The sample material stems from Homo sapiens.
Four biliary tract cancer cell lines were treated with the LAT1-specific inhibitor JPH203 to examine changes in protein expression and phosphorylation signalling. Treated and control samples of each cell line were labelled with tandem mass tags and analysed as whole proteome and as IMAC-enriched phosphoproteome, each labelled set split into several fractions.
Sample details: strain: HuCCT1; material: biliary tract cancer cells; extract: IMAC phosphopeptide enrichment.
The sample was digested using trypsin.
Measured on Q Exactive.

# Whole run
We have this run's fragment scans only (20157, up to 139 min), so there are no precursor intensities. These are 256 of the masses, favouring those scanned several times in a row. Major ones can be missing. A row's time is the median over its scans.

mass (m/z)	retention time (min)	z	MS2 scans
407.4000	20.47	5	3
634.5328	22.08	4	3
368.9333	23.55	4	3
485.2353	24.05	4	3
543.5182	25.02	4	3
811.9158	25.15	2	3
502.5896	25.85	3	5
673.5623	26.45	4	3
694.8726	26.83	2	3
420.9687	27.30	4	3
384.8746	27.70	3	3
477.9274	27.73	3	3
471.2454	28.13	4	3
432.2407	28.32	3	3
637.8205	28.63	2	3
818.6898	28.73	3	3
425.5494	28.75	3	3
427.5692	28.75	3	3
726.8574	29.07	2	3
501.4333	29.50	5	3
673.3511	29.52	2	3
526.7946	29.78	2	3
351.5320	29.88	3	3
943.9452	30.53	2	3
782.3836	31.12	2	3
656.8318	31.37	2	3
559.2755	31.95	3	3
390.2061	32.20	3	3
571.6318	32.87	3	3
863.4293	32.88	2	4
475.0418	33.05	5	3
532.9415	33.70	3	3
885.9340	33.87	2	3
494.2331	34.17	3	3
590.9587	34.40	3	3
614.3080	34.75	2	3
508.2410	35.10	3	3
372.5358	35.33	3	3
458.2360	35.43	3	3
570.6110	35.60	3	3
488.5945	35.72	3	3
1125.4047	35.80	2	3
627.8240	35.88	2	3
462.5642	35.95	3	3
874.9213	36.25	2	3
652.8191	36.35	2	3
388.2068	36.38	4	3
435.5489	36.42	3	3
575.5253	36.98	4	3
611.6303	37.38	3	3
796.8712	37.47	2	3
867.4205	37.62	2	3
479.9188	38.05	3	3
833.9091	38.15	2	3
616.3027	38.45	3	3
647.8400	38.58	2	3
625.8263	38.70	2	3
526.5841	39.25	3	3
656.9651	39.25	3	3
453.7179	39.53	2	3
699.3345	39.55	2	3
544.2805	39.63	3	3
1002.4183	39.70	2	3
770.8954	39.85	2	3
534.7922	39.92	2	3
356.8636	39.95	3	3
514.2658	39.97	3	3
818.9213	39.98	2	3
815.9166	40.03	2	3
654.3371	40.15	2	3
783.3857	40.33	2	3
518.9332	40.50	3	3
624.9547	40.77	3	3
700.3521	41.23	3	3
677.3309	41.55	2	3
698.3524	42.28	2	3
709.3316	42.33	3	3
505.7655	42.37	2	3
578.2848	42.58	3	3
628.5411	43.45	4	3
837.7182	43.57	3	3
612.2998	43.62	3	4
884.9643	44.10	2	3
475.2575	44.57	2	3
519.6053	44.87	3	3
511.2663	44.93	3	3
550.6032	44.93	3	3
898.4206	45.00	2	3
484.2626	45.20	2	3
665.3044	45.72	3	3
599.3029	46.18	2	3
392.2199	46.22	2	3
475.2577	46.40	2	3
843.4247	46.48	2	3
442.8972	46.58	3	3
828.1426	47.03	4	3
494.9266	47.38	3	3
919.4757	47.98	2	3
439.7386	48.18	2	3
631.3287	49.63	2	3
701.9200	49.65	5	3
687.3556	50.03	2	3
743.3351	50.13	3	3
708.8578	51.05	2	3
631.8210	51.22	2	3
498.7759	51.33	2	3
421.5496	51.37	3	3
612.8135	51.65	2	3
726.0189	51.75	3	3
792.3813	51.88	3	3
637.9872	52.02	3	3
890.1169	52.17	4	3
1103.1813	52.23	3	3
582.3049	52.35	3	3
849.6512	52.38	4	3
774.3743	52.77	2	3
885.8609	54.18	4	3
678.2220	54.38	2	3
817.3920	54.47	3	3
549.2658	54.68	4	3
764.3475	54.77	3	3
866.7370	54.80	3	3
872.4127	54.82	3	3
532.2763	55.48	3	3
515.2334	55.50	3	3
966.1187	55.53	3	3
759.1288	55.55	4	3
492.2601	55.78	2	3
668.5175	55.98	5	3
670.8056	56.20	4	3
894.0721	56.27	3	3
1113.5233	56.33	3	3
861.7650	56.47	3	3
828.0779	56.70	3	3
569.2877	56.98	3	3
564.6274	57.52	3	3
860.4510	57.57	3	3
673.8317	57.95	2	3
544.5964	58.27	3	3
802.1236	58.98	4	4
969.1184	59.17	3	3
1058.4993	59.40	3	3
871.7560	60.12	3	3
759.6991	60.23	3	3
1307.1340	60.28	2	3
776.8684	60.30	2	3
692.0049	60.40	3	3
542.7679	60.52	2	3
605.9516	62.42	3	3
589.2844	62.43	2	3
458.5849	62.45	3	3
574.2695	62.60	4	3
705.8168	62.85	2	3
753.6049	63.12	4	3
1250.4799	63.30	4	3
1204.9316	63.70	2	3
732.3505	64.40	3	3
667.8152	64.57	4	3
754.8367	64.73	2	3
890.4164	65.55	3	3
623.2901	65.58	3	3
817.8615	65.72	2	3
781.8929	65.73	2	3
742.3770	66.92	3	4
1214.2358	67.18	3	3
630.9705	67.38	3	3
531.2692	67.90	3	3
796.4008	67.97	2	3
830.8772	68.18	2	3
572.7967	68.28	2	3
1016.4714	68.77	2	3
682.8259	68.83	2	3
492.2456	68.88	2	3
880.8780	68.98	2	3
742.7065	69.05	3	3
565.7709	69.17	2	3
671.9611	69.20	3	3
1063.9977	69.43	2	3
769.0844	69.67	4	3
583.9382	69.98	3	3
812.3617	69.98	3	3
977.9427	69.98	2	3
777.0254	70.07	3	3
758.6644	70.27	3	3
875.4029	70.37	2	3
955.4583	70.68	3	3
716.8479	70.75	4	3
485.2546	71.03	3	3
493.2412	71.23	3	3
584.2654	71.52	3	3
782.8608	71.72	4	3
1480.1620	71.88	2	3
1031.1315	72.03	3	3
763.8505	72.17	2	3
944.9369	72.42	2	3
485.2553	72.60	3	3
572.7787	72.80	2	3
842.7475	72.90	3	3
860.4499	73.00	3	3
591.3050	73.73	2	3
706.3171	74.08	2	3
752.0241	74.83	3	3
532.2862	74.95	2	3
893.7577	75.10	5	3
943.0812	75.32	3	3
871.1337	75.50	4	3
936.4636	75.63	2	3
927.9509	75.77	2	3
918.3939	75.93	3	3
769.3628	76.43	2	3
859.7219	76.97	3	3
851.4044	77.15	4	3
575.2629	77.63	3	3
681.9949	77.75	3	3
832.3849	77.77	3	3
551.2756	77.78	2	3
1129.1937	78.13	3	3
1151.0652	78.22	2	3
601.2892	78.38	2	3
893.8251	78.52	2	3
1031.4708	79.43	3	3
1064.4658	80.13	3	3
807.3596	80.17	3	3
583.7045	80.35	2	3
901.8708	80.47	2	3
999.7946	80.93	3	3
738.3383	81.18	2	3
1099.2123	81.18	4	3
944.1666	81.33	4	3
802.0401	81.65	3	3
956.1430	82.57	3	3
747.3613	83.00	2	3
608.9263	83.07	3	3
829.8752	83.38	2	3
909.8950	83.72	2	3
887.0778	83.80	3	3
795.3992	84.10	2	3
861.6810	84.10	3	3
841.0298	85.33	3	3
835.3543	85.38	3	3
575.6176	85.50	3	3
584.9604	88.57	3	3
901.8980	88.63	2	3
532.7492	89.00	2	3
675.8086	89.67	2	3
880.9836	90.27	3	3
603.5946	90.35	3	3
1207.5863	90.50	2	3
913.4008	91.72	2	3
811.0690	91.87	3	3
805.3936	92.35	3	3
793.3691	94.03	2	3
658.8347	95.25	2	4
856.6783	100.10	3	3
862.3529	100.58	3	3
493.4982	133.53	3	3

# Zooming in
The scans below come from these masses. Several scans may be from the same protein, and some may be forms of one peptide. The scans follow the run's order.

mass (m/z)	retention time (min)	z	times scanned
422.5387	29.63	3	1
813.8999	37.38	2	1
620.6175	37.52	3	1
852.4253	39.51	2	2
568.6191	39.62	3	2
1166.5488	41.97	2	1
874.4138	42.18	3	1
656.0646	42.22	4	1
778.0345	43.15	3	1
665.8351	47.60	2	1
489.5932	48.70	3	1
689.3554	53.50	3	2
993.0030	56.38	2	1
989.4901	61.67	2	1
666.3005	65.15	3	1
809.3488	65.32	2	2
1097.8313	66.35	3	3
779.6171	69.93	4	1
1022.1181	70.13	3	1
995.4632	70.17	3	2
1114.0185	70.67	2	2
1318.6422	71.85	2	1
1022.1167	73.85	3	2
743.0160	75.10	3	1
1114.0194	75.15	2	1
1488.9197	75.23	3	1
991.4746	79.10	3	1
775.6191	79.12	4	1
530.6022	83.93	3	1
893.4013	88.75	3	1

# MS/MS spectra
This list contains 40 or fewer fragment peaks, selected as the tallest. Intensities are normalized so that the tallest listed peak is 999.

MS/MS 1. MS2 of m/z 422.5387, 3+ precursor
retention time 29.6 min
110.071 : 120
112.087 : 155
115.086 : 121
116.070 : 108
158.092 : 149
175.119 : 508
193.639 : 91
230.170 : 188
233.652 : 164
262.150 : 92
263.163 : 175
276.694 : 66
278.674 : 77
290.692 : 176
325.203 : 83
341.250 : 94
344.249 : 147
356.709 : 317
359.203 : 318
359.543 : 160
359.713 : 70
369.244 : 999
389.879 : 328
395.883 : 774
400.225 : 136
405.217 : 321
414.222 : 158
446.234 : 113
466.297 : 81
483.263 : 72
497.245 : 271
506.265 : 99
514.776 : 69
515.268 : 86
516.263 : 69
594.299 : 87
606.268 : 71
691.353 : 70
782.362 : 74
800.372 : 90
Identified fragments: 112.087 = Imm-R-NH3; 158.092 = y1-NH3; 175.119 = y1; 193.639 = b1++; 230.170 = tag ion; 233.652 = b2-NH3++; 262.150 = y2; 290.692 = b3++; 359.203 = y3; 389.879 = parent-H3PO4+++; 405.217 = b5-H3PO4++; 466.297 = b2-NH3; 782.362 = y7-H3PO4
Proposed peptides:
* (+229.16)-RPPC(+57.02)S(+79.97)PSR, 0.99
From: Polypyrimidine tract-binding protein 3 (PTBP3, O95758)

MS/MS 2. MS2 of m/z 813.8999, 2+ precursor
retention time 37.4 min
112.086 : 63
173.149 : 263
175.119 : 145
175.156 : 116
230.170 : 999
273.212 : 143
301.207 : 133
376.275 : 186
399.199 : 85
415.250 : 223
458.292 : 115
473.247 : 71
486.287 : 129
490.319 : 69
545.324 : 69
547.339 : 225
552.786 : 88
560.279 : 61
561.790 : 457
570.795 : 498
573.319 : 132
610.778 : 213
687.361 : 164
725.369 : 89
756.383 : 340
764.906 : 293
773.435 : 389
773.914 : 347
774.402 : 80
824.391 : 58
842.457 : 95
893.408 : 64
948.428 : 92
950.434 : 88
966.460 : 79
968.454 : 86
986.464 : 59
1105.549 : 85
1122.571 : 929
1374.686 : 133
Identified fragments: 230.170 = tag ion; 273.212 = a1; 301.207 = b1; 376.275 = y1; 415.250 = b2; 458.292 = a3; 486.287 = b3; 490.319 = y2; 545.324 = a4; 547.339 = y3; 573.319 = b4; 687.361 = b5; 756.383 = b6-H3PO4; 764.906 = parent-H3PO4++; 773.435 = y5; 842.457 = y6-H3PO4
Proposed peptides:
* (+229.16)-ANASNS(+79.97)PEGNK(+229.16), 0.99
From: Zinc finger protein 800 (ZNF800, Q2TB10)

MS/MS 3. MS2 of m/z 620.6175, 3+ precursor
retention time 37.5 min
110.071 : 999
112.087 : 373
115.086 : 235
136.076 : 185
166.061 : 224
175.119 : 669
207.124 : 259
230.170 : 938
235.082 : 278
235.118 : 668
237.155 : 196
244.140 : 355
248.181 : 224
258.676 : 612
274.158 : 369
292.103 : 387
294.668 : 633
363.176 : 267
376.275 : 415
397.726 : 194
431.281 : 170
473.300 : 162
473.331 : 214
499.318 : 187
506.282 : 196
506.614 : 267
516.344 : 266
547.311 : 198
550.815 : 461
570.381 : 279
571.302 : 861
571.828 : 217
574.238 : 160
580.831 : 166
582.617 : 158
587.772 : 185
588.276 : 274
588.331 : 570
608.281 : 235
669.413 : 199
Identified fragments: 110.071 = Imm-H; 112.087 = Imm-R-NH3; 136.076 = Imm-Y; 175.119 = y1; 207.124 = internal-PH-CO; 230.170 = tag ion; 235.118 = internal-PH; 237.155 = b2++; 244.140 = y2-H3PO4; 274.158 = y4-H3PO4++; 294.668 = b3++; 473.300 = b2; 547.311 = y4-H3PO4; 571.302 = b3-NH3; 587.772 = y9-H3PO4++; 588.331 = b3; 608.281 = b8++
Proposed peptides:
* (+229.16)-SRDPHYDDFRS(+79.97)R, 0.90
From: Lipolysis-stimulated lipoprotein receptor (LSR, Q86X29)

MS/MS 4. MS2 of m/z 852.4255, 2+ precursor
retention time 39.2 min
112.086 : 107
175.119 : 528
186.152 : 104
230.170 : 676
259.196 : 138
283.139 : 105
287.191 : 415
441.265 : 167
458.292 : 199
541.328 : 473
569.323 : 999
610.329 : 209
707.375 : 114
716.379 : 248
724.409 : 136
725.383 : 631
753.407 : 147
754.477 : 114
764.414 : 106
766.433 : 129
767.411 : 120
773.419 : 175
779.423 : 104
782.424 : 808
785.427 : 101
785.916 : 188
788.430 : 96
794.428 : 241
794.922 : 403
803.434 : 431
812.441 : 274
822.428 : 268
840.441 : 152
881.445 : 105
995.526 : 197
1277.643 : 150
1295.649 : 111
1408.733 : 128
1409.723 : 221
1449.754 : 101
Identified fragments: 112.086 = Imm-R-NH3; 175.119 = y1; 230.170 = tag ion; 259.196 = a1; 283.139 = internal-PGQ; 287.191 = b1; 441.265 = b3; 541.328 = a4; 569.323 = b4; 610.329 = internal-PQRLD; 716.379 = b12-H3PO4++; 753.407 = b6; 766.433 = y6-H2O; 767.411 = y6-NH3; 803.434 = parent-H3PO4++; 822.428 = b7-H3PO4
Proposed peptides:
* (+229.16)-GPGQPSS(+79.97)PQRLDR, 0.98
From: CD2 antigen cytoplasmic tail-binding protein 2 (CD2BP2, O95400)

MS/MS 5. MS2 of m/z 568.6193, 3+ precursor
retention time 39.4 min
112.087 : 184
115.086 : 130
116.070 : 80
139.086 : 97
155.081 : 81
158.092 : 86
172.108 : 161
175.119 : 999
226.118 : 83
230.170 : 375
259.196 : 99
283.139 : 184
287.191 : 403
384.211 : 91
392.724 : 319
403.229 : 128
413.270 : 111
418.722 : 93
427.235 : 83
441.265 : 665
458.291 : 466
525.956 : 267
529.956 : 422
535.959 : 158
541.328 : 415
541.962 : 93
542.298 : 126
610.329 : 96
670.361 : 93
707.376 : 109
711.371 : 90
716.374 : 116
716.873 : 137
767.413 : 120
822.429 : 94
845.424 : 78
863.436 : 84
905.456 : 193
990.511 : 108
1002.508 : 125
The same neutral mass as scan 4, in a different charge state and at about the same time. Shared peaks include that scan's b1, b3 and y1.
Identified fragments: 112.087 = Imm-R-NH3; 155.081 = internal-PG; 158.092 = y1-NH3; 175.119 = y1; 226.118 = internal-QP; 230.170 = tag ion; 259.196 = a1; 283.139 = internal-PGQ; 287.191 = b1; 384.211 = y6-NH3++; 392.724 = y6++; 403.229 = y3; 413.270 = a3; 427.235 = y7-H3PO4++; 441.265 = b3; 535.959 = parent-H3PO4+++; 542.298 = y4-NH3; 610.329 = internal-PQRLD; 670.361 = y5-NH3; 716.374 = b12-H3PO4++; 716.873 = b12-H3PO4++ M+1; 767.413 = y6-NH3; 822.429 = b7-H3PO4
Proposed peptides:
* (+229.16)-GPGQPSS(+79.97)PQRLDR, 0.95
* (+229.16)-GPGQPS(+79.97)SPQRLDR, 0.05
From: CD2 antigen cytoplasmic tail-binding protein 2 (CD2BP2, O95400)

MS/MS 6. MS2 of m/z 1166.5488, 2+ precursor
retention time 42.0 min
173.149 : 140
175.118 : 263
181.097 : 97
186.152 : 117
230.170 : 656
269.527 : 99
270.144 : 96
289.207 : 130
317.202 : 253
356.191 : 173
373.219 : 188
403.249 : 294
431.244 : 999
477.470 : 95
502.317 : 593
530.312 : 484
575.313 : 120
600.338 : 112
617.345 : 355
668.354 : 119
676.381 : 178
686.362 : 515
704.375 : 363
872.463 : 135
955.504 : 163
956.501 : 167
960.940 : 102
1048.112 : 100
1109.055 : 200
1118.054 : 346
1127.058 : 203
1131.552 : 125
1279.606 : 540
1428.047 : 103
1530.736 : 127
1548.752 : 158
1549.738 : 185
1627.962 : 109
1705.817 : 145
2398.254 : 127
Identified fragments: 175.118 = y1; 230.170 = tag ion; 270.144 = internal-PTA; 289.207 = a1; 317.202 = b1; 356.191 = y3-NH3; 373.219 = y3; 403.249 = a2; 431.244 = b2; 502.317 = a3; 530.312 = b3; 575.313 = y5; 617.345 = b4; 676.381 = a5; 686.362 = b5-H2O; 704.375 = b5; 872.463 = b7; 955.504 = b8-H3PO4; 956.501 = b8-H3PO4 M+1; 1279.606 = y13; 1530.736 = y16-H3PO4
Proposed peptides:
* (+229.16)-SNVSSPAT(+79.97)PTASSSSSTTPTR, 0.98
From: TP53-binding protein 1 (TP53BP1, Q12888)

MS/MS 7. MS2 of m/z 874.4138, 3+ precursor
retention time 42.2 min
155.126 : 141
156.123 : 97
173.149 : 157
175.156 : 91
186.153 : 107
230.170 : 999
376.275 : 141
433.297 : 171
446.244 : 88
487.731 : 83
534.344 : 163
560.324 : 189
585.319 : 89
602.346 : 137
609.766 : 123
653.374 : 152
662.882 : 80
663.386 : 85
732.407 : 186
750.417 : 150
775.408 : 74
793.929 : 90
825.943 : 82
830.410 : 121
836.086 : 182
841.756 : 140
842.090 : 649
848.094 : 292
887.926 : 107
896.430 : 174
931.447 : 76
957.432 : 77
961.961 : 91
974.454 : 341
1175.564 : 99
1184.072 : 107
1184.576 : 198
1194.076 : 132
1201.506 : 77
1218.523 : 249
Identified fragments: 230.170 = tag ion; 376.275 = y1; 433.297 = y2; 446.244 = b2; 487.731 = b6++; 534.344 = y3; 585.319 = b3-NH3; 602.346 = b3; 609.766 = b8++; 653.374 = y8-H3PO4++; 663.386 = y4; 732.407 = y5-H3PO4; 775.408 = y10-H3PO4++; 830.410 = b10-NH3++; 841.756 = parent-H3PO4+++; 887.926 = b11-NH3++; 896.430 = b11++; 957.432 = b6-NH3; 974.454 = b6; 1201.506 = b8-NH3; 1218.523 = b8
Proposed peptides:
* (+229.16)-SERPC(+57.02)DEDK(+229.16)TDS(+79.97)ETGK(+229.16), 0.80
* (+229.16)-SERPC(+57.02)DEDK(+229.16)T(+79.97)DSETGK(+229.16), 0.20
From: Zinc finger protein 280C (ZNF280C, Q8ND82)

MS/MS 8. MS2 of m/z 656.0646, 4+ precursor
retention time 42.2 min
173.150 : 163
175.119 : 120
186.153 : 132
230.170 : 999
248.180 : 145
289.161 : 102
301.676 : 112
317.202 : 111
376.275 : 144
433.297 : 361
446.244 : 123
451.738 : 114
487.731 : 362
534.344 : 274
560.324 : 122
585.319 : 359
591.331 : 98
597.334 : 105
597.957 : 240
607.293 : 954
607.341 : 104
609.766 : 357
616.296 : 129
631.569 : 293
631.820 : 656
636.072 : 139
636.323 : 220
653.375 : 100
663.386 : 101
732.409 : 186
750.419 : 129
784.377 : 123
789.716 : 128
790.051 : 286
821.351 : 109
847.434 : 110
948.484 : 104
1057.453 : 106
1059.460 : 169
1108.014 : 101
Identified fragments: 230.170 = tag ion; 301.676 = b3++; 317.202 = b1; 376.275 = y1; 433.297 = y2; 446.244 = b2; 487.731 = b6++; 534.344 = y3; 585.319 = b3-NH3; 597.957 = b11+++; 609.766 = b8++; 631.569 = parent-H3PO4++++; 631.820 = parent-H3PO4++++ M+1; 653.375 = y8-H3PO4++; 663.386 = y4; 732.409 = y5-H3PO4; 847.434 = y6-H3PO4; 948.484 = y7-H3PO4
Proposed peptides:
* (+229.16)-SERPC(+57.02)DEDK(+229.16)TDS(+79.97)ETGK(+229.16), 0.65
* (+229.16)-SERPC(+57.02)DEDK(+229.16)T(+79.97)DSETGK(+229.16), 0.35
From: Zinc finger protein 280C (ZNF280C, Q8ND82)

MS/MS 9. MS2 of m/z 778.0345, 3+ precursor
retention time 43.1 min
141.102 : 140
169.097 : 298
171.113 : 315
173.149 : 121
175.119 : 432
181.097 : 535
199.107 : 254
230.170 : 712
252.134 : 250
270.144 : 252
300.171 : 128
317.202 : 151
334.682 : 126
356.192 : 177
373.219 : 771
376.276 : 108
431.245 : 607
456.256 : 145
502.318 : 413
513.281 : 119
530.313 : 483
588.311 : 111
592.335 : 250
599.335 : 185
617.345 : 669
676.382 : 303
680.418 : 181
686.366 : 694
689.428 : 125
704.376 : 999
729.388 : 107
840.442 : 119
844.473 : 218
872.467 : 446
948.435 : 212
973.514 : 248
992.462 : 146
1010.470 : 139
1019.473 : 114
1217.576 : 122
The same neutral mass as scan 6, at another charge. A modification may sit on another residue here, which would move the fragments between the two sites. Shared peaks include that scan's b1, b2, b3, b4, b5, b7, y1 and y3.
Identified fragments: 141.102 = internal-PA-CO; 169.097 = internal-PA; 171.113 = internal-TP-CO; 175.119 = y1; 181.097 = internal-TP-H2O; 199.107 = internal-TP; 230.170 = tag ion; 252.134 = internal-PAT-H2O; 270.144 = internal-PAT; 317.202 = b1; 356.192 = y3-NH3; 373.219 = y3; 431.245 = b2; 456.256 = y4-H3PO4; 502.318 = a3; 513.281 = b3-NH3; 530.313 = b3; 599.335 = b4-H2O; 617.345 = b4; 676.382 = a5; 686.366 = b5-H2O; 704.376 = b5; 844.473 = a7; 872.467 = b7; 973.514 = b8; 992.462 = y10-H3PO4
Proposed peptides:
* (+229.16)-SNVSSPATPTASSSSSTT(+79.97)PTR, 0.65
* (+229.16)-SNVSSPATPT(+79.97)ASSSSSTTPTR, 0.05
* (+229.16)-SNVSSPATPTASSS(+79.97)SSTTPTR, 0.05
* (+229.16)-SNVSSPATPTASSSS(+79.97)STTPTR, 0.05
From: TP53-binding protein 1 (TP53BP1, Q12888)

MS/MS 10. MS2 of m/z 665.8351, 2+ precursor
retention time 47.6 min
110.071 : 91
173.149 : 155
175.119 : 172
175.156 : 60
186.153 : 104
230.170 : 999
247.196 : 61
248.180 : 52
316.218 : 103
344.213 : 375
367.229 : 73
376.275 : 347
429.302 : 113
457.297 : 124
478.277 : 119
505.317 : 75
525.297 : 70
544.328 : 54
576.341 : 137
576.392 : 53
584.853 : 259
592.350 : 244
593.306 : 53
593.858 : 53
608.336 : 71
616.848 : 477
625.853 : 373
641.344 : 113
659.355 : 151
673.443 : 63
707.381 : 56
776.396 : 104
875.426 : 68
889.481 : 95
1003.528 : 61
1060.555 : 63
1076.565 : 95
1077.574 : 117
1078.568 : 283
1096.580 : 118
Identified fragments: 230.170 = tag ion; 316.218 = a1; 344.213 = b1; 376.275 = y1; 429.302 = a2; 457.297 = b2; 505.317 = y2; 592.350 = y3; 616.848 = parent-H3PO4++; 641.344 = b4-H3PO4; 707.381 = y4; 776.396 = y5-H3PO4; 889.481 = y6-H3PO4
Proposed peptides:
* (+229.16)-NLS(+79.97)DSEK(+229.16), 0.60
* (+229.16)-NLSDS(+79.97)EK(+229.16), 0.40
From: Transcription factor A, mitochondrial (TFAM, Q00059)

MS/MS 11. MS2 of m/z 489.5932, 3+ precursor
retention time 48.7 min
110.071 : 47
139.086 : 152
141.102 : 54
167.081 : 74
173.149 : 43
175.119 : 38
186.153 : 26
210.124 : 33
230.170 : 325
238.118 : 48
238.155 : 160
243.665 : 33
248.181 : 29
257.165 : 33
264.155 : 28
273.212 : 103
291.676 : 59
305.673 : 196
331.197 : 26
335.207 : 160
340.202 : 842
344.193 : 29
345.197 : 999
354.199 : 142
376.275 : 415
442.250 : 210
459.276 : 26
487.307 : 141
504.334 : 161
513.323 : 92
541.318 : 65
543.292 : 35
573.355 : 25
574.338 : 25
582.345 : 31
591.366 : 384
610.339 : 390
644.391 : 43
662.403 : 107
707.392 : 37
Identified fragments: 230.170 = tag ion; 345.197 = b1; 376.275 = y1; 442.250 = b2; 487.307 = y2-NH3; 504.334 = y2; 513.323 = a3; 541.318 = b3; 573.355 = y3-H2O; 574.338 = y3-NH3; 591.366 = y3; 610.339 = b4-H3PO4; 644.391 = y4-H2O; 662.403 = y4; 707.392 = b5-H3PO4
Proposed peptides:
* (+229.16)-DPVS(+79.97)PASQK(+229.16), 0.99
From: TP53-binding protein 1 (TP53BP1, Q12888)

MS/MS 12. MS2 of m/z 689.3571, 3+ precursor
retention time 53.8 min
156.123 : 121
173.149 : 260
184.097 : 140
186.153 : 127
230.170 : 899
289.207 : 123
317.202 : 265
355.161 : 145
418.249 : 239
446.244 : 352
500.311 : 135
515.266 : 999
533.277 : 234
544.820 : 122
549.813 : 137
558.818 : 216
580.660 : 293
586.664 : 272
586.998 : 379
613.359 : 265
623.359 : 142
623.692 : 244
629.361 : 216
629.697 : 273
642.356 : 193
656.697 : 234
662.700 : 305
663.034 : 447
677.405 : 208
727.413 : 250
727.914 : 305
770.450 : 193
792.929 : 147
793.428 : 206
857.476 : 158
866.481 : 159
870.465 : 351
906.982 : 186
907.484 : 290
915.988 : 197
Identified fragments: none
Proposed peptides: unassigned

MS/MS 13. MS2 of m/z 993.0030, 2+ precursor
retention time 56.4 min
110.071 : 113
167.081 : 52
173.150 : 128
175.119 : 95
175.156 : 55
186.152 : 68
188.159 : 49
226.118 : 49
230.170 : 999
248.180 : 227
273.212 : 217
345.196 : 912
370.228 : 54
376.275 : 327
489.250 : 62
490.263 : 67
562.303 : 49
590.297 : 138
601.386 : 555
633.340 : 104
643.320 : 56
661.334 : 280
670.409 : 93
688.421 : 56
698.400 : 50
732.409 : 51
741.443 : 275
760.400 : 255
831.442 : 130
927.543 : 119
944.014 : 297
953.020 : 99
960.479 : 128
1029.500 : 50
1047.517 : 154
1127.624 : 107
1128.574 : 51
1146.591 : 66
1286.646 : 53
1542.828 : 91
Identified fragments: 226.118 = internal-PQ; 230.170 = tag ion; 345.196 = b1; 376.275 = y1; 601.386 = y3; 643.320 = b5-H3PO4; 670.409 = y4-H2O; 688.421 = y4; 741.443 = y5-H2O; 927.543 = y7-H2O; 944.014 = parent-H3PO4++; 1029.500 = b9-H3PO4; 1127.624 = y9-H2O; 1128.574 = b10-H3PO4; 1286.646 = b12-H3PO4; 1542.828 = y14-H3PO4
Proposed peptides:
* (+229.16)-N(+0.98)GS(+79.97)TAVAESVASPQK(+229.16), 0.80
From: TP53-binding protein 1 (TP53BP1, Q12888), if the peptide is right

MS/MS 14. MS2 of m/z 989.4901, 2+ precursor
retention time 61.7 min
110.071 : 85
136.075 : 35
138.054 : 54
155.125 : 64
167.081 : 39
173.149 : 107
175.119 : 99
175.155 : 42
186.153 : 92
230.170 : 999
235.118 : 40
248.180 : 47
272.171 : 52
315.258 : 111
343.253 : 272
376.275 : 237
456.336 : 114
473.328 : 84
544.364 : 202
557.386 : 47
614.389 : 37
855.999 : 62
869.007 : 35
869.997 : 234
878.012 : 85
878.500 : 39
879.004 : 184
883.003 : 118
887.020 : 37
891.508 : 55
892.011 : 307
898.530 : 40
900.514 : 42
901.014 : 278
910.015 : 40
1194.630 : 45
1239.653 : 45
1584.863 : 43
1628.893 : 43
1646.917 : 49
Identified fragments: 230.170 = tag ion; 315.258 = a1; 343.253 = b1; 376.275 = y1; 456.336 = b2; 544.364 = y3; 557.386 = b3; 898.530 = y6-H3PO4
Proposed peptides:
* (+229.16)-LITS(+79.97)EEERS(+79.97)PAK(+229.16), 0.95
From: TP53-binding protein 1 (TP53BP1, Q12888)

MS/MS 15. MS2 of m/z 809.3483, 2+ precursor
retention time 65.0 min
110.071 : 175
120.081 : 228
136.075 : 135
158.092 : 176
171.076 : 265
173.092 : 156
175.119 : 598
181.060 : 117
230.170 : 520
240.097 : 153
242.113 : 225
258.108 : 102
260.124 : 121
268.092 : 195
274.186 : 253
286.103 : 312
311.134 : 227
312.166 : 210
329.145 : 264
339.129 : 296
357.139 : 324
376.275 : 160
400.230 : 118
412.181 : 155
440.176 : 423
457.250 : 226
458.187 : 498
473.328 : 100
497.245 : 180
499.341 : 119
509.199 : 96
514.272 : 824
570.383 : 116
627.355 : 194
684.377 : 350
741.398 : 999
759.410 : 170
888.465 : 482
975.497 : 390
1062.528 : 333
Identified fragments: 158.092 = y1-NH3; 175.119 = y1; 230.170 = tag ion; 400.230 = y4; 457.250 = y5
Proposed peptides:
* (+229.16)-LGT(+79.97)S(+79.97)SGGDPGGAPR, 0.25
* (+229.16)-LGT(+79.97)SS(+79.97)GGDPGGAPR, 0.20
* (+229.16)-LGTS(+79.97)S(+79.97)GGDPGGAPR, 0.15
From: Transmembrane protease serine 13 (TMPRSS13, Q9BYE2), if the peptide is right

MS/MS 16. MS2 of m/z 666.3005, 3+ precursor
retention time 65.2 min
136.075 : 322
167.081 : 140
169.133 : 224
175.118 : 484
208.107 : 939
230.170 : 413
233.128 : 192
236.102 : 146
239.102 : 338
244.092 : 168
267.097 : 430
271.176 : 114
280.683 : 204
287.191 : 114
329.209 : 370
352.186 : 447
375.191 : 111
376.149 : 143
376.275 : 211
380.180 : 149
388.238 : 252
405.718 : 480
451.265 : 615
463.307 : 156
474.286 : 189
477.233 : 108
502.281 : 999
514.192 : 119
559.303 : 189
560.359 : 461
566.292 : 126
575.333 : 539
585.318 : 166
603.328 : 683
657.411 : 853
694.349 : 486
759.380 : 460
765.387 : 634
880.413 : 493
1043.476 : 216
Identified fragments: 136.075 = Imm-Y; 175.118 = y1; 230.170 = tag ion; 244.092 = internal-DAG; 271.176 = y2-NH3; 287.191 = b1; 376.149 = internal-PYD; 388.238 = b2; 451.265 = y3; 474.286 = a3; 502.281 = b3; 566.292 = y4; 575.333 = a4; 585.318 = b4-H2O; 603.328 = b4; 694.349 = y6; 759.380 = b6-H3PO4; 765.387 = y7; 880.413 = y8; 1043.476 = y9
Proposed peptides:
* (+229.16)-GTNTSS(+79.97)PYDAGADYLR, 0.65
* (+229.16)-GTNTS(+79.97)SPYDAGADYLR, 0.35
From: Zinc finger protein 280C (ZNF280C, Q8ND82)

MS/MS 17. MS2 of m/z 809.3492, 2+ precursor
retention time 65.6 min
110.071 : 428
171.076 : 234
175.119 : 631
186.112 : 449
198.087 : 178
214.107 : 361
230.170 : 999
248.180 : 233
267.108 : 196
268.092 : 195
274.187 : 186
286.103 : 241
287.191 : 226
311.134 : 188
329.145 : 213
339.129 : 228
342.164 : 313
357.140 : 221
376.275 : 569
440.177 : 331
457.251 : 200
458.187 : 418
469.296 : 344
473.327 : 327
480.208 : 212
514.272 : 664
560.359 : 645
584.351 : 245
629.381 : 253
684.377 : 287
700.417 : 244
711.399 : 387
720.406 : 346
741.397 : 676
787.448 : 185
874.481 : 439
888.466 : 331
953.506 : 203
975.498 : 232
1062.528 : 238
Identified fragments: 175.119 = y1; 230.170 = tag ion; 457.251 = y5
Proposed peptides:
* (+229.16)-LGT(+79.97)S(+79.97)SGGDPGGAPR, 0.20
* (+229.16)-LGT(+79.97)SS(+79.97)GGDPGGAPR, 0.20
* (+229.16)-LGTS(+79.97)S(+79.97)GGDPGGAPR, 0.15
From: Transmembrane protease serine 13 (TMPRSS13, Q9BYE2), if the peptide is right

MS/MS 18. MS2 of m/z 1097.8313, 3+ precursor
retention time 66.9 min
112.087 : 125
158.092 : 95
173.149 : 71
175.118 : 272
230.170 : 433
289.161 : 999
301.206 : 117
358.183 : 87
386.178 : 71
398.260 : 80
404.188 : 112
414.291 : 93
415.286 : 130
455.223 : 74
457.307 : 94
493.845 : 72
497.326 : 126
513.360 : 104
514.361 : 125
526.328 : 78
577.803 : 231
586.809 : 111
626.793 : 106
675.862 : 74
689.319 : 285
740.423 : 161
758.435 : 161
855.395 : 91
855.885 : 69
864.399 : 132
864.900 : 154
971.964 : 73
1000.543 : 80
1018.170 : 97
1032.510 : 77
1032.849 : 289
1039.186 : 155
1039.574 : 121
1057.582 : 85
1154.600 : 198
Identified fragments: 112.087 = Imm-R-NH3; 158.092 = y1-NH3; 175.118 = y1; 230.170 = tag ion; 289.161 = y3; 301.206 = b1; 386.178 = y4-H2O; 404.188 = y4; 457.307 = b2; 526.328 = b3-H2O; 577.803 = b9-H2O++; 586.809 = b9++; 689.319 = y7; 740.423 = b5-H2O; 758.435 = b5; 864.399 = y18-H3PO4++; 864.900 = y18-H3PO4++ M+1; 1039.574 = b8-H2O; 1057.582 = b8; 1154.600 = b9-H2O
Proposed peptides:
* (+229.16)-ARSVDALDDLT(+79.97)PPS(+79.97)TAESGSRSPTSN(+0.98)GGR, 0.70
* (+229.16)-ARS(+79.97)VDALDDLTPPSTAESGSRS(+79.97)PTSNGGR isolated at M+1, 0.05
From: Lipolysis-stimulated lipoprotein receptor (LSR, Q86X29), if the peptide is right

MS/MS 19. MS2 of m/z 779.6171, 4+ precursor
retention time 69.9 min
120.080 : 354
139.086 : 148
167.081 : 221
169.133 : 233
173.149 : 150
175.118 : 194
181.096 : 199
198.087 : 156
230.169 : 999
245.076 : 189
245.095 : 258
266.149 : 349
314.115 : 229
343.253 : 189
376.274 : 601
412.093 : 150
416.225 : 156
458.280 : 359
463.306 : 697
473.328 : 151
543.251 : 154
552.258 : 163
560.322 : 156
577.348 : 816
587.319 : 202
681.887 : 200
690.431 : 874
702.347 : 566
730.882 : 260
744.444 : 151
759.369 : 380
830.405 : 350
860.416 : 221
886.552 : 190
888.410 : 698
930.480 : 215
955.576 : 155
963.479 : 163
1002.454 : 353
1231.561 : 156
Identified fragments: 230.169 = tag ion; 245.076 = internal-DE; 245.095 = internal-PM(+15.99); 343.253 = b1; 376.274 = y1; 412.093 = internal-PM(+15.99)S(+79.97); 458.280 = b2; 463.306 = y2; 560.322 = y3-NH3; 577.348 = y3; 587.319 = b3; 690.431 = y4; 702.347 = b4; 759.369 = b5; 860.416 = a6; 886.552 = y6; 888.410 = b6; 955.576 = y7-H3PO4; 1002.454 = b7; 1231.561 = b9
Proposed peptides:
* (+229.16)-IDEDGENTQIEDTEPM(+15.99)S(+79.97)PVLNSK(+229.16), 0.95
From: TP53-binding protein 1 (TP53BP1, Q12888)

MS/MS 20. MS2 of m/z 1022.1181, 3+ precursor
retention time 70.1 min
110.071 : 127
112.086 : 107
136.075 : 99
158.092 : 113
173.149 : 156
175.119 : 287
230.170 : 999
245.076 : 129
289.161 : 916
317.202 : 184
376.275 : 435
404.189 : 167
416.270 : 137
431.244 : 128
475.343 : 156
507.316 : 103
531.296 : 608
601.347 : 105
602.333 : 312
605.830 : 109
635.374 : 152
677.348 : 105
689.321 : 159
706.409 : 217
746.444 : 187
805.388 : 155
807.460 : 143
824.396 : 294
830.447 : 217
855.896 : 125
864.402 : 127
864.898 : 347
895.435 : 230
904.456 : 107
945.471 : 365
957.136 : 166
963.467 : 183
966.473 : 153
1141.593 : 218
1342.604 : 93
Identified fragments: 112.086 = Imm-R-NH3; 158.092 = y1-NH3; 175.119 = y1; 230.170 = tag ion; 289.161 = y3; 317.202 = b1; 404.189 = y4; 416.270 = b2; 531.296 = b3; 602.333 = b4; 689.321 = y7; 830.447 = b6; 945.471 = b7; 1141.593 = b9-H2O
Proposed peptides:
* (+229.16)-SVDALDDLTPPS(+79.97)T(+79.97)AESGSRSPTSN(+0.98)GGR, 0.80
From: Lipolysis-stimulated lipoprotein receptor (LSR, Q86X29), if the peptide is right

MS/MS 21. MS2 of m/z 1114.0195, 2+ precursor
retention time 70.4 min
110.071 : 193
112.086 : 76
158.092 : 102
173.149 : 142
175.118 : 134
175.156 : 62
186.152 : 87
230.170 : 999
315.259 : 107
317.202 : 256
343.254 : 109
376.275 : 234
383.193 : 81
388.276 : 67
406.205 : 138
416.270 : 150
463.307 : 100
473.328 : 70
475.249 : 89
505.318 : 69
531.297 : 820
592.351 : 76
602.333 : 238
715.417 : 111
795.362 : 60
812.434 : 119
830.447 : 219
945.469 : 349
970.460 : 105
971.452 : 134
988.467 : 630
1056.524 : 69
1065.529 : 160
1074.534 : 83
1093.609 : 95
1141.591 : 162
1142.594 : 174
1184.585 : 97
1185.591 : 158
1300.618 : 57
Identified fragments: 112.086 = Imm-R-NH3; 158.092 = y1-NH3; 175.118 = y1; 230.170 = tag ion; 317.202 = b1; 383.193 = internal-PPST; 388.276 = a2; 406.205 = y4; 416.270 = b2; 531.297 = b3; 602.333 = b4; 715.417 = b5; 812.434 = b6-H2O; 830.447 = b6; 945.469 = b7; 970.460 = y10-H2O; 988.467 = y10; 1141.591 = b9-H3PO4; 1142.594 = b9-H3PO4 M+1; 1184.585 = y12-H3PO4
Proposed peptides:
* (+229.16)-SVDALDDLT(+79.97)PPSTAESGSR, 0.98
From: Lipolysis-stimulated lipoprotein receptor (LSR, Q86X29)

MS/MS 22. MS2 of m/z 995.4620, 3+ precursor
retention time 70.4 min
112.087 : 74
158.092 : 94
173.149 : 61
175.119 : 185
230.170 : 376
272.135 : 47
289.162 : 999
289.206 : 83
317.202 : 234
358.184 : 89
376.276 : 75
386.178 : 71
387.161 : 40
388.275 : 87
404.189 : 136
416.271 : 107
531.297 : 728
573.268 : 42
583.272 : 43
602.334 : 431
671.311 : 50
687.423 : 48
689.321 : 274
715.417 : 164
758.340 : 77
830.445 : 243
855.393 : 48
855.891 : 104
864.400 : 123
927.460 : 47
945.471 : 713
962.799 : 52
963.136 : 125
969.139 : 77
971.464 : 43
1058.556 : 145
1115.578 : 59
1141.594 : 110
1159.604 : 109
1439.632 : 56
Compared with scan 21, this peptide measures about 757.34 Da heavier. Recurring here: that scan's b1, b2, b3, b4, b5, b6, b7 and y1.
Identified fragments: 112.087 = Imm-R-NH3; 158.092 = y1-NH3; 175.119 = y1; 230.170 = tag ion; 272.135 = y3-NH3; 289.162 = y3; 289.206 = a1; 317.202 = b1; 386.178 = y4-H2O; 387.161 = y4-NH3; 388.275 = a2; 404.189 = y4; 416.271 = b2; 531.297 = b3; 573.268 = y12-H2O++; 602.334 = b4; 671.311 = y7-H2O; 687.423 = a5; 689.321 = y7; 715.417 = b5; 758.340 = y8-H2O; 830.445 = b6; 864.400 = y18-H3PO4++; 927.460 = b7-H2O; 945.471 = b7; 962.799 = parent-H3PO4+++; 963.136 = parent-H3PO4+++ M+1; 971.464 = y20-H3PO4++; 1058.556 = b8; 1141.594 = b9-H2O; 1159.604 = b9
Proposed peptides:
* (+229.16)-SVDALDDLTPPS(+79.97)TAESGSRSPTSN(+0.98)GGR, 0.90
From: Lipolysis-stimulated lipoprotein receptor (LSR, Q86X29)

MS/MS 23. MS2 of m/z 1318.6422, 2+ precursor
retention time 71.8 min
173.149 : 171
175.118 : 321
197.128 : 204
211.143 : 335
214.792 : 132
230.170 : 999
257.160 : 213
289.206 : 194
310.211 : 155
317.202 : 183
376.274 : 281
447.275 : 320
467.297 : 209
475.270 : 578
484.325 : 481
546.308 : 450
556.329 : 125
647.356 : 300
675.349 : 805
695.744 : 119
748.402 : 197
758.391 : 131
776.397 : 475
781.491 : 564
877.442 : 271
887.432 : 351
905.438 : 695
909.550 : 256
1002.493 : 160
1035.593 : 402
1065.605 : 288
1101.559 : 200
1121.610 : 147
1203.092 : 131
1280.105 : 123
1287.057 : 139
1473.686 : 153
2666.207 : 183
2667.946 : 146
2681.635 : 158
Identified fragments: 175.118 = y1; 197.128 = internal-PV; 211.143 = internal-LP; 230.170 = tag ion; 257.160 = y2-NH3; 289.206 = a1; 310.211 = internal-PLV; 317.202 = b1; 447.275 = a3; 467.297 = y4-NH3; 475.270 = b3; 484.325 = y4; 546.308 = b4; 647.356 = a5; 675.349 = b5; 748.402 = a6; 758.391 = b6-H2O; 776.397 = b6; 781.491 = y7; 877.442 = a7; 887.432 = b7-H2O; 905.438 = b7; 909.550 = y8; 1002.493 = b8; 1065.605 = y10-H3PO4; 1101.559 = b9; 1473.686 = b12
Proposed peptides:
* (+229.16)-SGTAETEPVEQDSS(+79.97)QPSLPLVR, 0.75
* (+229.16)-SGTAETEPVEQDS(+79.97)SQPSLPLVR, 0.25
From: TP53-binding protein 1 (TP53BP1, Q12888)

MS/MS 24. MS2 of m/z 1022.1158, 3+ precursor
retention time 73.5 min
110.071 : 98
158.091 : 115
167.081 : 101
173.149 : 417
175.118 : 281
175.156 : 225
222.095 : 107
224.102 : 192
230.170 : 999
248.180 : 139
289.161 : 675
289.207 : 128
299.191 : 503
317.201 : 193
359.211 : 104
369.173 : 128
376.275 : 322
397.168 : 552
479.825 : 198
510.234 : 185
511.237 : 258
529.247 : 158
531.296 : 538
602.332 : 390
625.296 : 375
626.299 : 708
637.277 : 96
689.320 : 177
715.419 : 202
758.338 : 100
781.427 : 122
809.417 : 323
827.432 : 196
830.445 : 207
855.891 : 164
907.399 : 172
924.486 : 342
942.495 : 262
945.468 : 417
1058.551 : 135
Against scan 22, the neutral mass is about 79.96 Da heavier. The peaks in common include that scan's b4, b5, b6, b7, b8, y1, y3 and y7.
Identified fragments: 158.091 = y1-NH3; 175.118 = y1; 230.170 = tag ion; 289.161 = y3; 289.207 = a1; 317.201 = b1; 531.296 = b3; 602.332 = b4; 689.320 = y7; 715.419 = b5; 758.338 = y8-H2O; 830.445 = b6; 945.468 = b7; 1058.551 = b8
Proposed peptides:
* (+229.16)-SVDALDDLT(+79.97)PPS(+79.97)TAESGSRSPTSN(+0.98)GGR, 0.85
From: Lipolysis-stimulated lipoprotein receptor (LSR, Q86X29)

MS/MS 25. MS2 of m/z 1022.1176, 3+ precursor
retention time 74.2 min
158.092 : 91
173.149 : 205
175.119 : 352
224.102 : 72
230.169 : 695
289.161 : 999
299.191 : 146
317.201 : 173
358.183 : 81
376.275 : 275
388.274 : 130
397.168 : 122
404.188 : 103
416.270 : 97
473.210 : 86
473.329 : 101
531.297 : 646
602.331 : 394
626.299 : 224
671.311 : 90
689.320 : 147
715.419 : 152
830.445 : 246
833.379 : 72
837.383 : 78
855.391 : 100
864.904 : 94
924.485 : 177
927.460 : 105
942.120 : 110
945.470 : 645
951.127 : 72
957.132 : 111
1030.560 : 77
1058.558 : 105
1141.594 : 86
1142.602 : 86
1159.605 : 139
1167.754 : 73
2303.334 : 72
Same precursor as scan 24. A modification may sit on another residue here, which would move the fragments between the two sites. Recurring here: that scan's b4, b5, b6, b7, b8, y1, y3 and y7.
Identified fragments: 158.092 = y1-NH3; 175.119 = y1; 230.169 = tag ion; 289.161 = y3; 317.201 = b1; 388.274 = a2; 404.188 = y4; 416.270 = b2; 473.210 = y5-H2O; 531.297 = b3; 602.331 = b4; 671.311 = y7-H2O; 689.320 = y7; 715.419 = b5; 830.445 = b6; 927.460 = b7-H2O; 945.470 = b7; 1030.560 = a8; 1058.558 = b8; 1141.594 = b9-H2O; 1142.602 = b9-H2O M+1; 1159.605 = b9
Proposed peptides:
* (+229.16)-SVDALDDLTPPS(+79.97)TAES(+79.97)GSRSPTSN(+0.98)GGR, 0.90
From: Lipolysis-stimulated lipoprotein receptor (LSR, Q86X29)

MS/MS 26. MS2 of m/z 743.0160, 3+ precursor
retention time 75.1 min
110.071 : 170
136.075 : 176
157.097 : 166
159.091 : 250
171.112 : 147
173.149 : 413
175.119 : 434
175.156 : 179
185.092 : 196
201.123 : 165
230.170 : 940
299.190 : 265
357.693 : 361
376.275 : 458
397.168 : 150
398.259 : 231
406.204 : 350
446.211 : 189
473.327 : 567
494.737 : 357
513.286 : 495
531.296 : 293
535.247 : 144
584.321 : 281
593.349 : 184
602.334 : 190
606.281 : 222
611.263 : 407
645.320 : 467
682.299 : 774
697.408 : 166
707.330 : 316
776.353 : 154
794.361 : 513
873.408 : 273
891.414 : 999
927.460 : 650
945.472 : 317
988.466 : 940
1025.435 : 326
Same neutral mass as scan 21, at another charge, but 5 min later. A modification may sit on another residue here, which would move the fragments between the two sites. Recurring here: scan 21's y1, y4 and y10.
Identified fragments: 157.097 = internal-PS-CO; 175.119 = y1; 185.092 = internal-PS; 230.170 = tag ion; 397.168 = b1; 398.259 = b2-H3PO4; 406.204 = y4; 446.211 = y9++; 494.737 = y10++; 513.286 = b3-H3PO4; 535.247 = y5; 584.321 = b4-H3PO4; 606.281 = y6; 611.263 = b3; 682.299 = b4; 697.408 = b5-H3PO4; 707.330 = y7; 776.353 = y8-H2O; 794.361 = y8; 873.408 = y9-H2O; 891.414 = y9; 927.460 = b7-H3PO4; 988.466 = y10; 1025.435 = b7
Proposed peptides:
* (+229.16)-S(+79.97)VDALDDLTPPSTAESGSR, 0.99
From: Lipolysis-stimulated lipoprotein receptor (LSR, Q86X29)

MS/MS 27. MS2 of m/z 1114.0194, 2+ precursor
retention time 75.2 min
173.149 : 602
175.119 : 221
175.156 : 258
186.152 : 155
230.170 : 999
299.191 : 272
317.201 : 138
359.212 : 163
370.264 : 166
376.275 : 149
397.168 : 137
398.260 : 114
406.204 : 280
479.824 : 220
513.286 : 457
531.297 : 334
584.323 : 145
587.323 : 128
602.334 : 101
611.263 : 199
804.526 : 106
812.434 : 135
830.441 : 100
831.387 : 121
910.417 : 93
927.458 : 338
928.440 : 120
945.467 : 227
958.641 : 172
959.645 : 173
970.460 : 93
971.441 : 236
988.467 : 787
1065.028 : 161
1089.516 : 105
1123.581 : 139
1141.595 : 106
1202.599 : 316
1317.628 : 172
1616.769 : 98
Same precursor as scan 21, but 5 min later. A modification may sit on another residue here, which would move the fragments between the two sites. The peaks in common include that scan's y1, y4 and y10.
Identified fragments: 175.119 = y1; 230.170 = tag ion; 397.168 = b1; 398.260 = b2-H3PO4; 406.204 = y4; 513.286 = b3-H3PO4; 584.323 = b4-H3PO4; 611.263 = b3; 812.434 = b6-H3PO4; 910.417 = b6; 927.458 = b7-H3PO4; 970.460 = y10-H2O; 971.441 = y10-NH3; 988.467 = y10; 1065.028 = parent-H3PO4++; 1089.516 = y11; 1141.595 = b9-H3PO4; 1202.599 = y12; 1317.628 = y13; 1616.769 = y16
Proposed peptides:
* (+229.16)-S(+79.97)VDALDDLTPPSTAESGSR, 0.99
From: Lipolysis-stimulated lipoprotein receptor (LSR, Q86X29)

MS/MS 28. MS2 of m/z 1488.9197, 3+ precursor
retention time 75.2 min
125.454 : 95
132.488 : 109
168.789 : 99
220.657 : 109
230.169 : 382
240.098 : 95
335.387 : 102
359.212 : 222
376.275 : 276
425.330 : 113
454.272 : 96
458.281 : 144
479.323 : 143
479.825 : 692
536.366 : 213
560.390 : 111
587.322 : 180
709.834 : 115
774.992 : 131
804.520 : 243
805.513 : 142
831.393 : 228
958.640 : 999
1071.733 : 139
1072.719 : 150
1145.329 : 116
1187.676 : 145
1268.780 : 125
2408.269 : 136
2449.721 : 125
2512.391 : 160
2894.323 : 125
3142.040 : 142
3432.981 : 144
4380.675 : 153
Identified fragments: none
Proposed peptides: unknown

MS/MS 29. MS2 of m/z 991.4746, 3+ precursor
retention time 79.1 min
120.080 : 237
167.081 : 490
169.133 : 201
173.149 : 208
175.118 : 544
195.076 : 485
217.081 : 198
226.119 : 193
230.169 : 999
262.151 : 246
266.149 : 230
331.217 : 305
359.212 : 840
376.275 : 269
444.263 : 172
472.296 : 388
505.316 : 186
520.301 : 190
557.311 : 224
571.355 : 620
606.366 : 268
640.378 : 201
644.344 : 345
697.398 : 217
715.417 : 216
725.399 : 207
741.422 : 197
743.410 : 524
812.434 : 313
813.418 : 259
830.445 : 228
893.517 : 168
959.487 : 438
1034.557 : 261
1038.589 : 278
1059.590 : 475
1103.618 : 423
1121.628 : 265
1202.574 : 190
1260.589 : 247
Identified fragments: 175.118 = y1; 217.081 = internal-SE; 230.169 = tag ion; 262.151 = y2; 331.217 = a1; 359.212 = b1; 557.311 = b3; 571.355 = y5; 640.378 = y6-H3PO4; 644.344 = b4; 715.417 = a5; 725.399 = b5-H2O; 741.422 = y7-H3PO4; 743.410 = b5; 812.434 = b6-H2O; 830.445 = b6; 959.487 = b7; 1121.628 = y11-H3PO4; 1202.574 = b9
Proposed peptides:
* (+229.16)-EPTSVSENEGIS(+79.97)TIPSPVTS(+79.97)PVLSR, 0.45
* (+229.16)-EPTSVSENEGIST(+79.97)IPSPVTS(+79.97)PVLSR, 0.40
* (+229.16)-EPTSVSENEGISTIPS(+79.97)PVTS(+79.97)PVLSR, 0.15
From: Phospholipase DDHD1 (DDHD1, Q8NEL9)

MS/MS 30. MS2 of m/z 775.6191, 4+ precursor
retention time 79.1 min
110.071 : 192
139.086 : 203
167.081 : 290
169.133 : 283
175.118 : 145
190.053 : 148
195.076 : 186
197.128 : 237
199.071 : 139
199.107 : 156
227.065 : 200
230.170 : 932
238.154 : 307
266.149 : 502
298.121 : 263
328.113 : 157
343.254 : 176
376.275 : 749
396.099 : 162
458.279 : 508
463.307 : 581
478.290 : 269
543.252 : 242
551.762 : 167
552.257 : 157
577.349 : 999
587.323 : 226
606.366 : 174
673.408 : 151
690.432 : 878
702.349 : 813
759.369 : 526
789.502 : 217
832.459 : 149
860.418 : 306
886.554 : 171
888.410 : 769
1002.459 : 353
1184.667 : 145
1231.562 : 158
Relative to scan 19, this peptide measures about 15.99 Da lighter. Recurring here: that scan's b6, b7, b9, y1, y2, y3, y4 and y6.
Identified fragments: 169.133 = internal-PV-CO; 197.128 = internal-PV; 230.170 = tag ion; 343.254 = b1; 376.275 = y1; 396.099 = internal-PMS(+79.97); 458.279 = b2; 463.307 = y2; 478.290 = y7-H3PO4++; 577.349 = y3; 587.323 = b3; 673.408 = y4-NH3; 690.432 = y4; 702.349 = b4; 759.369 = b5; 789.502 = y5; 860.418 = a6; 886.554 = y6; 888.410 = b6; 1002.459 = b7; 1231.562 = b9
Proposed peptides:
* (+229.16)-IDEDGENTQIEDTEPMS(+79.97)PVLNSK(+229.16), 0.95
From: TP53-binding protein 1 (TP53BP1, Q12888)

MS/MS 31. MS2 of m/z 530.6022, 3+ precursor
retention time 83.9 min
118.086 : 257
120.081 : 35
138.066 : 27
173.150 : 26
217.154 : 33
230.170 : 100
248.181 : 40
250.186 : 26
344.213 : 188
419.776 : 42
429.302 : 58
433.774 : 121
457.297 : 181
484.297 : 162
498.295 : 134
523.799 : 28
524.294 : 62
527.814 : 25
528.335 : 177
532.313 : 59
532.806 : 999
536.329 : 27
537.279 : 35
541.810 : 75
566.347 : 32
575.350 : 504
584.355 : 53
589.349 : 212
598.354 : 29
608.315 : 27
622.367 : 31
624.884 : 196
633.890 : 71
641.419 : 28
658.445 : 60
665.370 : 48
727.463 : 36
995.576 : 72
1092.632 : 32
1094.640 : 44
Identified fragments: 118.086 = y1; 217.154 = y2; 230.170 = tag ion; 344.213 = b1; 429.302 = a2; 433.774 = b6-H3PO4++; 457.297 = b2; 498.295 = b7-H3PO4++; 528.335 = b3; 641.419 = b4; 995.576 = b7-H3PO4
Proposed peptides:
* (+229.16)-NLALS(+79.97)RES(+79.97)LVV, 0.99
From: Lipolysis-stimulated lipoprotein receptor (LSR, Q86X29)

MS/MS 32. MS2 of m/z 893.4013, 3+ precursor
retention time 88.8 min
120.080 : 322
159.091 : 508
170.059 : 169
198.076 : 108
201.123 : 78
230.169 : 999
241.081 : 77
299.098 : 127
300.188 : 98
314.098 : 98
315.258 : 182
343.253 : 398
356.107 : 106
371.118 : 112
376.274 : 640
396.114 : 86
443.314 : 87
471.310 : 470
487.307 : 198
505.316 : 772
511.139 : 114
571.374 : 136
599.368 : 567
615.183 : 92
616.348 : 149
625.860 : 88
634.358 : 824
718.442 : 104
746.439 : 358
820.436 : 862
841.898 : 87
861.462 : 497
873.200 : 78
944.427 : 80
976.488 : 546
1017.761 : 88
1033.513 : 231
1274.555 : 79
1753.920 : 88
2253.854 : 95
Identified fragments: 120.080 = Imm-F; 159.091 = Imm-W; 230.169 = tag ion; 315.258 = a1; 343.253 = b1; 376.274 = y1; 443.314 = a2; 471.310 = b2; 487.307 = y2-H2O; 505.316 = y2; 571.374 = a3; 599.368 = b3; 616.348 = y3-H2O; 634.358 = y3; 718.442 = a4; 746.439 = b4; 820.436 = y4; 861.462 = b5; 976.488 = b6; 1033.513 = b7
Proposed peptides:
* (+229.16)-IQQFDDGGS(+79.97)DEEDIWEEK(+229.16), 0.99
From: Serine/threonine-protein phosphatase 6 regulatory subunit 3 (PPP6R3, Q5H9R7)

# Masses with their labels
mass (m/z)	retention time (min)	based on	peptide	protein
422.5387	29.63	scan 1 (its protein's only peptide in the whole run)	(+229.16)-RPPC(+57.02)S(+79.97)PSR	PTBP3 (rests on one peptide)
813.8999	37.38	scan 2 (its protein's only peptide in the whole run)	(+229.16)-ANASNS(+79.97)PEGNK(+229.16)	ZNF800 (rests on one peptide)
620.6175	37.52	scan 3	(+229.16)-SRDPHYDDFRS(+79.97)R	LSR
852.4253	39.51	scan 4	(+229.16)-GPGQPSS(+79.97)PQRLDR	CD2BP2
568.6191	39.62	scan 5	(+229.16)-GPGQPSS(+79.97)PQRLDR (site uncertain)	CD2BP2
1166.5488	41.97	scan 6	(+229.16)-SNVSSPAT(+79.97)PTASSSSSTTPTR	TP53BP1
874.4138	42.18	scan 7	(+229.16)-SERPC(+57.02)DEDK(+229.16)TDS(+79.97)ETGK(+229.16) (site uncertain)	ZNF280C
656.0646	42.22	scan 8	(+229.16)-SERPC(+57.02)DEDK(+229.16)TDS(+79.97)ETGK(+229.16) (site uncertain)	ZNF280C
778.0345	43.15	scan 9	(+229.16)-SNVSSPATPTASSSSSTT(+79.97)PTR (site uncertain)	TP53BP1
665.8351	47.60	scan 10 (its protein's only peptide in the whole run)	(+229.16)-NLS(+79.97)DSEK(+229.16) (site uncertain)	TFAM (rests on one peptide)
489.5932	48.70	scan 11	(+229.16)-DPVS(+79.97)PASQK(+229.16)	TP53BP1
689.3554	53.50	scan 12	unassigned	-
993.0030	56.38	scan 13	(+229.16)-N(+0.98)GS(+79.97)TAVAESVASPQK(+229.16) (uncertain)	TP53BP1, if the peptide is right
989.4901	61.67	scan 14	(+229.16)-LITS(+79.97)EEERS(+79.97)PAK(+229.16)	TP53BP1
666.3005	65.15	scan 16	(+229.16)-GTNTSS(+79.97)PYDAGADYLR (site uncertain)	ZNF280C
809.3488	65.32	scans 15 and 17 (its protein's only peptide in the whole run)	(+229.16)-LGT(+79.97)S(+79.97)SGGDPGGAPR (only a guess)	TMPRSS13, if the peptide is right (rests on one peptide)
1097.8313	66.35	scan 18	(+229.16)-ARSVDALDDLT(+79.97)PPS(+79.97)TAESGSRSPTSN(+0.98)GGR (uncertain)	LSR, if the peptide is right
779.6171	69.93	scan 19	(+229.16)-IDEDGENTQIEDTEPM(+15.99)S(+79.97)PVLNSK(+229.16)	TP53BP1
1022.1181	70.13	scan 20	(+229.16)-SVDALDDLTPPS(+79.97)T(+79.97)AESGSRSPTSN(+0.98)GGR (uncertain)	LSR, if the peptide is right
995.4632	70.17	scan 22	(+229.16)-SVDALDDLTPPS(+79.97)TAESGSRSPTSN(+0.98)GGR	LSR
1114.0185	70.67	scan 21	(+229.16)-SVDALDDLT(+79.97)PPSTAESGSR	LSR
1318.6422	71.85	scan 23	(+229.16)-SGTAETEPVEQDSS(+79.97)QPSLPLVR (site uncertain)	TP53BP1
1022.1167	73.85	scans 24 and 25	(+229.16)-SVDALDDLTPPS(+79.97)TAES(+79.97)GSRSPTSN(+0.98)GGR	LSR
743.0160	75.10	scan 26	(+229.16)-S(+79.97)VDALDDLTPPSTAESGSR	LSR
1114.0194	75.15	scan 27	(+229.16)-S(+79.97)VDALDDLTPPSTAESGSR	LSR
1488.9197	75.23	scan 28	unassigned	-
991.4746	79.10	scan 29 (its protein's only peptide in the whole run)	(+229.16)-EPTSVSENEGIS(+79.97)TIPSPVTS(+79.97)PVLSR (site uncertain)	DDHD1 (rests on one peptide)
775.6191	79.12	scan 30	(+229.16)-IDEDGENTQIEDTEPMS(+79.97)PVLNSK(+229.16)	TP53BP1
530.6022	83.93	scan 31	(+229.16)-NLALS(+79.97)RES(+79.97)LVV	LSR
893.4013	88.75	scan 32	(+229.16)-IQQFDDGGS(+79.97)DEEDIWEEK(+229.16)	PPP6R3

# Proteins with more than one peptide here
- Scans 3, 21, 22, 24, 25, 26, 27 and 31: 4 peptides of Lipolysis-stimulated lipoprotein receptor (LSR, Q86X29). These scans cover residues 493-519, 546-557 and 639-649 of its 649 residues. Scans 18 and 20 may belong here too.
- Scans 6, 9, 11, 14, 19, 23 and 30: 5 peptides of TP53-binding protein 1 (TP53BP1, Q12888). These scans cover residues 536-558, 818-839, 1098-1106, 1631-1651 and 1670-1681 of its 1972 residues. Scan 13 may belong here too.
- Scans 7, 8 and 16: 2 peptides of Zinc finger protein 280C (ZNF280C, Q8ND82). These scans cover residues 222-237 and 274-289 of its 737 residues.